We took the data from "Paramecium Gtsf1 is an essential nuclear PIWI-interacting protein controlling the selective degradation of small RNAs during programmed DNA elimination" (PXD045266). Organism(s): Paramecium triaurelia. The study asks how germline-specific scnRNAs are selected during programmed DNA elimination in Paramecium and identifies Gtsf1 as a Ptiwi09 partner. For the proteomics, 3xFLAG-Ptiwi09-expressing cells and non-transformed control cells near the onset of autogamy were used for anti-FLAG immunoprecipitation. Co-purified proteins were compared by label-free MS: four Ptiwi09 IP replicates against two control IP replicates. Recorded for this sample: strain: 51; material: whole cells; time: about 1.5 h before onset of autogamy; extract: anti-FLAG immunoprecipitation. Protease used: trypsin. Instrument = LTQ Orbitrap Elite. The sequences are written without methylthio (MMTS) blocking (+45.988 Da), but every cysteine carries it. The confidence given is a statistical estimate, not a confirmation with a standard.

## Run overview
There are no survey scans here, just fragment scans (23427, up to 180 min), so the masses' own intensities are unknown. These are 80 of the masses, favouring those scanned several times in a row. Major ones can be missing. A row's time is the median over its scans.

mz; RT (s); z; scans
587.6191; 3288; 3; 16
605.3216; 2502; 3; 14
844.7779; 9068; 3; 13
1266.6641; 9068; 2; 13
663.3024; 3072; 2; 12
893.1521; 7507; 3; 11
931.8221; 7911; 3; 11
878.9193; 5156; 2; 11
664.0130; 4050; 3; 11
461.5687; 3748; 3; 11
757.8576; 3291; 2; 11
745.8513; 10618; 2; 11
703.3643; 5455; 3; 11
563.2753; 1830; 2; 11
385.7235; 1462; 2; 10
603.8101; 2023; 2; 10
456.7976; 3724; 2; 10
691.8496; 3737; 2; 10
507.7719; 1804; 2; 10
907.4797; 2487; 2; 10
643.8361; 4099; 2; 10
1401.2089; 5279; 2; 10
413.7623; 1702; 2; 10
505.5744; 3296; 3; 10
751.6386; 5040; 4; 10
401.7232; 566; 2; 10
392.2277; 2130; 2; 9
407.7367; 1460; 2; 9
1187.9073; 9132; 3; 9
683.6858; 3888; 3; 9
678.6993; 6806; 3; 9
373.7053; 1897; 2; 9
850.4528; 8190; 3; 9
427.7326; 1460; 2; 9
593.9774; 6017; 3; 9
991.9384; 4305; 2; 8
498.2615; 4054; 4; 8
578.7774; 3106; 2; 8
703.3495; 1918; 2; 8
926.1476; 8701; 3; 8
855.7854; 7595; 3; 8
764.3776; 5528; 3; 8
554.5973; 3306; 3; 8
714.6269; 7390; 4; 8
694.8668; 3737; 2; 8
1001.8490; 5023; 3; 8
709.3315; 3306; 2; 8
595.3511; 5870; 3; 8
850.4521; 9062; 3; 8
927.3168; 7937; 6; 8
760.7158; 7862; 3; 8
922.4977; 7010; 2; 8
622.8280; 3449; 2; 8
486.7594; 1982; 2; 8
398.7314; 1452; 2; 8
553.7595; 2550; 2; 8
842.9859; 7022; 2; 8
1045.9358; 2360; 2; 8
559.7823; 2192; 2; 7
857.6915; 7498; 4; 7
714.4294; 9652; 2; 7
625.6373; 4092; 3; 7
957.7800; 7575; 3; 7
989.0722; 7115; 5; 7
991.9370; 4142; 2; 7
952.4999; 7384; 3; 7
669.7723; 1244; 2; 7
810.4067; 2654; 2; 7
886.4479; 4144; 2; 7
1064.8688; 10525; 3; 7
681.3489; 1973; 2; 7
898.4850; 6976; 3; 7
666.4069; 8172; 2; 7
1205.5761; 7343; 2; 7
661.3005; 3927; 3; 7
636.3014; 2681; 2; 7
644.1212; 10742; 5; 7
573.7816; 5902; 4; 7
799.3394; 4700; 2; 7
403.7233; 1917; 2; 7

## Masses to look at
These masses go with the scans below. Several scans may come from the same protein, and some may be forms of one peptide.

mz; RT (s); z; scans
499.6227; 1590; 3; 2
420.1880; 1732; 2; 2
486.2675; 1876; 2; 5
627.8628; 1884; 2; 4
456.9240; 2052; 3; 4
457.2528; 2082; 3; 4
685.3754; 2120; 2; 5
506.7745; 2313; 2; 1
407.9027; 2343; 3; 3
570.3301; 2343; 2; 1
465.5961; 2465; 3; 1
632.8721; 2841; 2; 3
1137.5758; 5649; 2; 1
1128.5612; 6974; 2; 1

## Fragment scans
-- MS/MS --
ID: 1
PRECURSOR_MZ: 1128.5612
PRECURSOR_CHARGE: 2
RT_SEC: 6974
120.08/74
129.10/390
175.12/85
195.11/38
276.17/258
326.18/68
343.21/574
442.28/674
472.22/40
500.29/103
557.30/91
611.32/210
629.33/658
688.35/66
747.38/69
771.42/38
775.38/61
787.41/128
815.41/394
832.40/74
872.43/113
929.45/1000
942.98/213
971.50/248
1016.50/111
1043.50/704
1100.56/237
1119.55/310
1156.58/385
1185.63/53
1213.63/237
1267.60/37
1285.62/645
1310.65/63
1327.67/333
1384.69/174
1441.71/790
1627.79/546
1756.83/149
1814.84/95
Ion assignments: 120.08 Imm-F, 175.12 y1, 276.17 int(FK), 326.18 y3-NH3, 343.21 y3, 442.28 y4, 472.22 int(EWGV), 500.29 b4, 557.30 y5, 611.32 b5-H2O, 629.33 b5, 688.35 y6, 775.38 y7, 787.41 a6, 815.41 b6, 832.40 y8, 872.43 b7, 929.45 y9, 971.50 b8, 1016.50 y18++, 1043.50 y10, 1119.55 precursor-H2O++, 1156.58 y11, 1185.63 a10, 1213.63 b10, 1267.60 y12-H2O, 1285.62 y12, 1310.65 b11-NH3, 1327.67 b11, 1384.69 y13, 1441.71 y14, 1627.79 y15, 1756.83 y16, 1814.84 b16
What it could be:
1. [-17.0265]-QIFKEWGVEINPGSMDVPAR [near certain]

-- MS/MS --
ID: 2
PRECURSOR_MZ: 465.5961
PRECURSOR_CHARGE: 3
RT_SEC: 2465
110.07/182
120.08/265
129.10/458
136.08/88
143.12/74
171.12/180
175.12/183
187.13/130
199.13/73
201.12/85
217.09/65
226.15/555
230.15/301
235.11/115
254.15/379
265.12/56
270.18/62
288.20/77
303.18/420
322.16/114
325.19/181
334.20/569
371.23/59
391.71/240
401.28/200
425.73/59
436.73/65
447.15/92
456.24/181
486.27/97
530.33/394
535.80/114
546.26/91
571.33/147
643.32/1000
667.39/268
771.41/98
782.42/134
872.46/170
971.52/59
Ion assignments: 175.12 y1, 226.15 a2, 230.15 int(TK), 254.15 b2, 265.12 y5-NH3++, 270.18 int(AVV), 303.18 y2, 322.16 y6++, 325.19 b3, 371.23 int(AVVT), 436.73 y8++, 486.27 y9++, 535.80 y10++, 546.26 y5, 571.33 y11++, 643.32 y6, 771.41 y7, 872.46 y8, 971.52 y9
What it could be:
1. [+26.0157]-NLAVVTKPGADQR [likely]

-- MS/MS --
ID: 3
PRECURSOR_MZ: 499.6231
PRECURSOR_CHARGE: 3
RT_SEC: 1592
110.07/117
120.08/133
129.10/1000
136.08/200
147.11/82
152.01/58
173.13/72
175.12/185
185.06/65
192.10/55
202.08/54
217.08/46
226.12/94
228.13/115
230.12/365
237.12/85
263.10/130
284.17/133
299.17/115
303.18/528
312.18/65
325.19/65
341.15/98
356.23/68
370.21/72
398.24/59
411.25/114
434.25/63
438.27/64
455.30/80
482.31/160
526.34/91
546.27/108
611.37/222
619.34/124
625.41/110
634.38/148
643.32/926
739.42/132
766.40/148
Ion assignments: 175.12 y1, 226.12 b2-NH3, 299.17 int(NLA), 303.18 y2, 341.15 int(PGAD), 356.23 b3, 398.24 int(NLAV), 526.34 b5, 546.27 y5, 619.34 y12-NH3++, 625.41 b6, 643.32 y6
What it could be:
1. KNLAVVTKPGADQR [near certain]

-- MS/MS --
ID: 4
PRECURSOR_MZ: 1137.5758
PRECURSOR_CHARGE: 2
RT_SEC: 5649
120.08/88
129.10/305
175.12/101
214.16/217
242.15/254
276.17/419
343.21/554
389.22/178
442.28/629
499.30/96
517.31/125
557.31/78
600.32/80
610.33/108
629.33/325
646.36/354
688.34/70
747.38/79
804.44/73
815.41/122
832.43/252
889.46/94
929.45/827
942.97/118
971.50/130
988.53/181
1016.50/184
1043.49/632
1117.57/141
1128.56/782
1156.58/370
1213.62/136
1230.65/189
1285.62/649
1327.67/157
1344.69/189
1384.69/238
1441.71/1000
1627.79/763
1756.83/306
Ion assignments: 120.08 Imm-F, 175.12 y1, 214.16 a2, 242.15 b2, 276.17 int(FK), 343.21 y3, 389.22 b3, 442.28 y4, 499.30 b4-H2O, 517.31 b4, 557.31 y5, 629.33 b5-NH3, 646.36 b5, 688.34 y6, 804.44 a6, 815.41 b6-NH3, 832.43 b6, 889.46 b7, 929.45 y9, 942.97 y17++, 971.50 b8-NH3, 988.53 b8, 1016.50 y18++, 1043.49 y10, 1117.57 b9, 1128.56 precursor-NH3++, 1156.58 y11, 1213.62 b10-NH3, 1230.65 b10, 1285.62 y12, 1327.67 b11-NH3, 1344.69 b11, 1384.69 y13, 1441.71 y14, 1627.79 y15, 1756.83 y16
What it could be:
1. QIFKEWGVEINPGSMDVPAR selected as M+1 [near certain]

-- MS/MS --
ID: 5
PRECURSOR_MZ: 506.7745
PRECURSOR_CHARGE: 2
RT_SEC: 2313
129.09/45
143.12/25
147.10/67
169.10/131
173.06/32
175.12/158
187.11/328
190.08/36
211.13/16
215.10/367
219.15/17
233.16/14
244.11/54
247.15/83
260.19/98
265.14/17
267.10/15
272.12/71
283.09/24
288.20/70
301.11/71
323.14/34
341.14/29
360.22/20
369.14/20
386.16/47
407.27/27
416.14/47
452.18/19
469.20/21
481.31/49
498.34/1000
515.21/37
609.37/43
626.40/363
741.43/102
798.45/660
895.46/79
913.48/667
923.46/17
Ion assignments: 175.12 y1, 187.11 a2, 215.10 b2, 272.12 b3, 341.14 int(N[+0.9840]QP), 369.14 b4-H2O, 416.14 int(DGN[+0.9840]Q), 481.31 y4-NH3, 498.34 y4, 515.21 b5, 609.37 y5-NH3, 626.40 y5, 741.43 y6, 798.45 y7, 895.46 y8-H2O, 913.48 y8
What it could be:
1. VDGN[+0.9840]QPLIR [very likely]

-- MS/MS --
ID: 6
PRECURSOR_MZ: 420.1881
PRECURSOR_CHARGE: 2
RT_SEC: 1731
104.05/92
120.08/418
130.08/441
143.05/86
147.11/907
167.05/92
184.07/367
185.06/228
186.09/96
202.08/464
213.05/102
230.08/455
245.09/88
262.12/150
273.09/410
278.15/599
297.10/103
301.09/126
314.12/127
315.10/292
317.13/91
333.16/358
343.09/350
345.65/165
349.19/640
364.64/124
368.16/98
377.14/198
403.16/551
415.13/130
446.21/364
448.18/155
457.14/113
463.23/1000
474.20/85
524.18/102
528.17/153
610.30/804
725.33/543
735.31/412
Ion assignments: 104.05 Imm-M, 120.08 Imm-F, 130.08 y1-NH3, 147.11 y1, 202.08 a2, 213.05 b2-NH3, 230.08 b2, 262.12 int(FN), 278.15 y2, 317.13 int(NAM), 333.16 int(FNA), 349.19 y3, 377.14 b3, 446.21 y4-NH3, 463.23 y4, 610.30 y5, 725.33 y6
What it could be:
1. NDFNAMK [near certain]

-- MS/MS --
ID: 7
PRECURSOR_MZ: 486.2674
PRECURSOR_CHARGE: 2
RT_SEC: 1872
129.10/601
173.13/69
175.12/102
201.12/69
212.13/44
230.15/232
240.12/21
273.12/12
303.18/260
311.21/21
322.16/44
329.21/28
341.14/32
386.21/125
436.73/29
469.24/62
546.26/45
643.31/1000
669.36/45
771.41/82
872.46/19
Relative to scan 3, this peptide measures about 525.33 Da lighter. Recurring here: scan 3's y1, y2, y5 and y6.
Ion assignments: 173.13 a2, 175.12 y1, 201.12 b2, 230.15 int(TK), 303.18 y2, 311.21 b3-H2O, 322.16 y6++, 341.14 int(PGAD), 386.21 y7++, 436.73 y8++, 546.26 y5, 643.31 y6, 669.36 b7, 771.41 y7, 872.46 y8
What it could be:
1. VTKPGADQR [near certain]

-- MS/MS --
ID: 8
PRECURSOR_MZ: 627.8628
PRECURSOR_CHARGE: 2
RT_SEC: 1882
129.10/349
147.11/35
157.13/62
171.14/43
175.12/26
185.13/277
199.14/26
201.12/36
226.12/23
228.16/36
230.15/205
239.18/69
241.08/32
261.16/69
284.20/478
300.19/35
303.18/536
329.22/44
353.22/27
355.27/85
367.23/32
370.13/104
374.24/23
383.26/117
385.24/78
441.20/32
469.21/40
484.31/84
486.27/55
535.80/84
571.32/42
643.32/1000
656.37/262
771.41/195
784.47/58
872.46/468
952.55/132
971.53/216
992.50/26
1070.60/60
Relative to scan 3, the neutral mass is about 242.14 Da lighter. The peaks in common include scan 3's y1, y2 and y6. Moved by the same mass: scan 3's b5 to 284.20 (b3 here), b6 to 383.26 (b4 here).
Ion assignments: 157.13 a2, 175.12 y1, 185.13 b2, 199.14 int(VV), 201.12 int(VT), 226.12 int(PGA), 230.15 int(TK), 284.20 b3, 300.19 int(VVT), 303.18 y2, 329.22 int(VTK), 355.27 a4, 383.26 b4, 469.21 int(PGADQ), 484.31 b5, 486.27 y9++, 535.80 y10++, 571.32 y11++, 643.32 y6, 771.41 y7, 872.46 y8, 952.55 b10, 971.53 y9, 1070.60 y10
What it could be:
1. LAVVTKPGADQR [near certain]

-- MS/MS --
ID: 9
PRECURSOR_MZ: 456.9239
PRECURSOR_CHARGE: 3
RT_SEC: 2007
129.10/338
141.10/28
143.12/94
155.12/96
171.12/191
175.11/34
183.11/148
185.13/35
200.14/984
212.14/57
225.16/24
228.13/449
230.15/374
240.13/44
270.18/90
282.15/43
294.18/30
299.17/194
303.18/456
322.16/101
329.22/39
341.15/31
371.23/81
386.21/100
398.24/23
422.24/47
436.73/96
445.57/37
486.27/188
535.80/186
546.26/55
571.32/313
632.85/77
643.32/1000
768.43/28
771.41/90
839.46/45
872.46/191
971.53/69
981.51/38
Compared with scan 8, the neutral mass is about 114.04 Da heavier. Recurring here: that scan's y2, y6, y7, y8, y9, y9++, y10++ and y11++. Shifted by that mass: scan 8's b2 to 299.17 (b3 here), b3 to 398.24 (b4 here).
Ion assignments: 200.14 a2, 228.13 b2, 230.15 int(TK), 270.18 int(AVV), 282.15 b3-NH3, 299.17 b3, 303.18 y2, 322.16 y6++, 329.22 int(VTK), 341.15 int(PGAD), 371.23 int(AVVT), 386.21 y7++, 398.24 b4, 436.73 y8++, 486.27 y9++, 535.80 y10++, 546.26 y5, 571.32 y11++, 643.32 y6, 771.41 y7, 872.46 y8, 971.53 y9
What it could be:
1. NLAVVTKPGADQR [near certain]

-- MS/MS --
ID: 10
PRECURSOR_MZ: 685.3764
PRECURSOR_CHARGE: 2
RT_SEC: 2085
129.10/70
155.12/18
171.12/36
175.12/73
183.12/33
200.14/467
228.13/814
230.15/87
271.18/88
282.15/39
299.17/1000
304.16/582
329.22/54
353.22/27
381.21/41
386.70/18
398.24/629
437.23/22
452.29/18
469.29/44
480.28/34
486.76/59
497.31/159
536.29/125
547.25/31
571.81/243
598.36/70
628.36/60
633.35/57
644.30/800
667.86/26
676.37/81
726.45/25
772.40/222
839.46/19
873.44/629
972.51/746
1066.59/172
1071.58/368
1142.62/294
Compared with scan 9, this peptide measures about 0.99 Da heavier. The peaks in common include scan 9's b2, b3 and b4. Moved by the same mass, divided by the ion's charge: scan 9's y2 to 304.16, y5 to 547.25, y6 to 644.30, y7 to 772.40, y7++ to 386.70.
Ion assignments: 175.12 y1, 200.14 a2, 228.13 b2, 230.15 int(TK), 271.18 a3, 282.15 b3-NH3, 299.17 b3, 304.16 y2, 329.22 int(VTK), 381.21 b4-NH3, 386.70 y7++, 398.24 b4, 437.23 y8++, 480.28 b5-NH3, 486.76 y9++, 497.31 b5, 536.29 y10++, 547.25 y5, 571.81 y11++, 598.36 b6, 628.36 y12++, 644.30 y6, 676.37 precursor-H2O++, 726.45 b7, 772.40 y7, 873.44 y8, 972.51 y9, 1066.59 b11, 1071.58 y10, 1142.62 y11
What it could be:
1. NLAVVTKPGADQ[+0.9840]R [near certain]

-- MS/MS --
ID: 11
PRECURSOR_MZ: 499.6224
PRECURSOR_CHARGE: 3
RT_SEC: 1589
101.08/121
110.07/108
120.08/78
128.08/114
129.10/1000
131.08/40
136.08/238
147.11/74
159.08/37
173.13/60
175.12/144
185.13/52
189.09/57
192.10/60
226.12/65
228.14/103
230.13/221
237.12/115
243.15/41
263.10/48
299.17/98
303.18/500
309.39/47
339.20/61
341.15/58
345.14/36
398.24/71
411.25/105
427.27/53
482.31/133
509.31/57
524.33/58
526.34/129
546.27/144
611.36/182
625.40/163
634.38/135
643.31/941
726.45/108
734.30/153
The same precursor as scan 3 and at about the same time. The peaks in common include scan 3's b5, b6, y1, y2, y5 and y6.
Ion assignments: 175.12 y1, 185.13 int(LA), 226.12 b2-NH3, 228.14 int(NL), 243.15 b2, 299.17 int(NLA), 303.18 y2, 339.20 b3-NH3, 341.15 int(PGAD), 398.24 int(NLAV), 427.27 b4, 509.31 b5-NH3, 526.34 b5, 546.27 y5, 625.40 b6, 643.31 y6, 726.45 b7
What it could be:
1. KNLAVVTKPGADQR [near certain]

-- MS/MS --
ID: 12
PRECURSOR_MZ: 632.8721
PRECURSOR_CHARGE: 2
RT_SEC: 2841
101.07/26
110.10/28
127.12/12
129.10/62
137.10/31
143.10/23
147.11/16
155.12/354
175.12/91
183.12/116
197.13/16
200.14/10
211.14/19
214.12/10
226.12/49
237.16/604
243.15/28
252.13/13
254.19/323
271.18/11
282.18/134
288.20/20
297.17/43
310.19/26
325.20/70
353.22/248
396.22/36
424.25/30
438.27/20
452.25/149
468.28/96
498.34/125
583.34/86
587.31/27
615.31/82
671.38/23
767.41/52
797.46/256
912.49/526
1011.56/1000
Against scan 5, this peptide measures about 252.20 Da heavier. Shared peaks include that scan's y1 and y4. Shifted by that mass: that scan's b5 to 767.41 (b7 here).
Ion assignments: 101.07 Imm-Q, 175.12 y1, 211.14 int(PL), 226.12 int(QP), 237.16 b2-NH3, 254.19 b2, 271.18 y2-NH3, 288.20 y2, 468.28 b4, 498.34 y4, 767.41 b7, 797.46 y7, 912.49 y8, 1011.56 y9
What it could be:
1. [+26.0157]-VKVDGNQPLIR [toss-up]

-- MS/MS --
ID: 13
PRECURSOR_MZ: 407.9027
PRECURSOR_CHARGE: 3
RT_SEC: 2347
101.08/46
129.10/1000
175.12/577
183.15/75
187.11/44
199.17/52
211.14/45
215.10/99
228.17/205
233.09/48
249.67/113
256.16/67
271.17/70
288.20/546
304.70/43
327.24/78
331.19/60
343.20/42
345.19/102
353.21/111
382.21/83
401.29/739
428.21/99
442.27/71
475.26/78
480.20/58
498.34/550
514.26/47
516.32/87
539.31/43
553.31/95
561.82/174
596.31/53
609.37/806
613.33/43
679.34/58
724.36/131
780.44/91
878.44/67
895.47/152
Ion assignments: 175.12 y1, 187.11 int(VD-CO), 211.14 b2-NH3, 215.10 int(VD), 228.17 b2, 249.67 y4++, 288.20 y2, 327.24 b3, 343.20 int(KVD), 382.21 y7-NH3++, 401.29 y3, 442.27 b4, 498.34 y4, 553.31 y10-NH3++, 561.82 y10++, 596.31 b6-NH3, 609.37 y5, 613.33 b6, 724.36 b7, 780.44 y7, 878.44 y8-NH3, 895.47 y8
What it could be:
1. VKVDGNQ[-17.0265]PLIR [toss-up]
2. VKVDGN[-17.0265]QPLIR [toss-up]
The peaks do not settle the modification site.

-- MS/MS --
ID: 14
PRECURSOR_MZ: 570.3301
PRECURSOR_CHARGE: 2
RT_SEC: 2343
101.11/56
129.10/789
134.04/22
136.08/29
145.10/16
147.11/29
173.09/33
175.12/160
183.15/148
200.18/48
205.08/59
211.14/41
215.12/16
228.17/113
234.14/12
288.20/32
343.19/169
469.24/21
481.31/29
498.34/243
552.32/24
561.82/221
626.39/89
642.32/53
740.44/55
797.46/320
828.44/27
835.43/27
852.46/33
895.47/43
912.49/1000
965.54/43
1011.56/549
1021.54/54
Against scan 5, this peptide measures about 127.11 Da heavier. The peaks in common include scan 5's y1 and y4. Shifted by that mass: scan 5's b5 to 642.32 (b6 here).
Ion assignments: 101.11 a1, 175.12 y1, 200.18 a2, 211.14 b2-NH3, 228.17 b2, 288.20 y2, 481.31 y4-NH3, 498.34 y4, 561.82 precursor-NH3++, 642.32 b6, 740.44 y6, 797.46 y7, 835.43 b8-NH3, 852.46 b8, 895.47 y8-NH3, 912.49 y8, 965.54 b9, 1011.56 y9
What it could be:
1. KVDGNQPLIR [near certain]

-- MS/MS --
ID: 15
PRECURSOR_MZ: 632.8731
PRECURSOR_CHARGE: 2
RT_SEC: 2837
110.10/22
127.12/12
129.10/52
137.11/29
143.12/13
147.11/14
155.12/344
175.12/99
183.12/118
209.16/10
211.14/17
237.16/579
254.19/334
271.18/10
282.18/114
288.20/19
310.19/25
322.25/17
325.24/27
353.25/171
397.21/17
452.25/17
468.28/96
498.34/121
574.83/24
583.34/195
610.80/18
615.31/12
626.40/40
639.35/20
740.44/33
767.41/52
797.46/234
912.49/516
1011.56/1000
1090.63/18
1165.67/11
Ion assignments: nothing assigned
What it could be: unassigned

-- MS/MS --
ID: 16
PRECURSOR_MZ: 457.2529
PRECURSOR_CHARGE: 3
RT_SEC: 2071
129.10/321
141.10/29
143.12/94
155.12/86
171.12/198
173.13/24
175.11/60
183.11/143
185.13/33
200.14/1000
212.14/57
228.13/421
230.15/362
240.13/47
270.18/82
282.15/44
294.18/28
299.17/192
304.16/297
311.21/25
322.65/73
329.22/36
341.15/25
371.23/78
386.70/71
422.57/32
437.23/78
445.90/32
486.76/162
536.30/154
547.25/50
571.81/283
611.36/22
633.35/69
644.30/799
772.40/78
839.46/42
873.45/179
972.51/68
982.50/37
Same neutral mass as scan 10, at another charge and at about the same time. Recurring here: scan 10's y7, y7++, y8, y8++, y9, y9++, y10++ and y11++.
Ion assignments: 185.13 int(LA), 200.14 a2, 228.13 b2, 230.15 int(TK), 270.18 int(AVV), 282.15 b3-NH3, 299.17 b3, 304.16 y2, 311.21 int(VTK-H2O), 322.65 y6++, 329.22 int(VTK), 341.15 int(PGAD), 371.23 int(AVVT), 386.70 y7++, 437.23 y8++, 486.76 y9++, 536.30 y10++, 547.25 y5, 571.81 y11++, 644.30 y6, 772.40 y7, 873.45 y8, 972.51 y9
What it could be:
1. NLAVVTKPGADQ[+0.9840]R [near certain]

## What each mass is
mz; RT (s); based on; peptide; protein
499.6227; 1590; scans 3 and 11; KNLAVVTKPGADQR; Uncharacterized protein (A0A8S1VPL6)
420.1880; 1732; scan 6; NDFNAMK; Uncharacterized protein (A0A8S1VPL6)
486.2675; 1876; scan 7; VTKPGADQR; Uncharacterized protein (A0A8S1VPL6)
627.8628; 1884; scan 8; LAVVTKPGADQR; Uncharacterized protein (A0A8S1VPL6)
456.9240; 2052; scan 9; NLAVVTKPGADQR; Uncharacterized protein (A0A8S1VPL6)
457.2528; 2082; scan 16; NLAVVTKPGADQ[+0.9840]R; Uncharacterized protein (A0A8S1VPL6)
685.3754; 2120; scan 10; NLAVVTKPGADQ[+0.9840]R; Uncharacterized protein (A0A8S1VPL6)
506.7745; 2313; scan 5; VDGN[+0.9840]QPLIR; Uncharacterized protein (A0A8S1VPL6)
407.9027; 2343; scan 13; VKVDGNQ[-17.0265]PLIR (site uncertain); Uncharacterized protein (A0A8S1VPL6)
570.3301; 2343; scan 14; KVDGNQPLIR; Uncharacterized protein (A0A8S1VPL6)
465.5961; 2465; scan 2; [+26.0157]-NLAVVTKPGADQR (uncertain); Uncharacterized protein (A0A8S1VPL6), if the peptide is right
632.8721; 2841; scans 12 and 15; [+26.0157]-VKVDGNQPLIR (uncertain); Uncharacterized protein (A0A8S1VPL6), if the peptide is right
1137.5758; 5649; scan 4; QIFKEWGVEINPGSMDVPAR selected as M+1; Uncharacterized protein (A0A8S1VPL6)
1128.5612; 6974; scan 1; [-17.0265]-QIFKEWGVEINPGSMDVPAR; Uncharacterized protein (A0A8S1VPL6)

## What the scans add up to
- Scans 1, 3, 4, 5, 6, 7, 8, 9, 10, 11, 13, 14 and 16: 9 peptides of Uncharacterized protein (POCTA_138.1.T0710179, A0A8S1VPL6, Paramecium octaurelia). These scans cover residues 244-254, 286-305 and 331-350 of its 774 residues. Scans 2 and 12 may belong here too.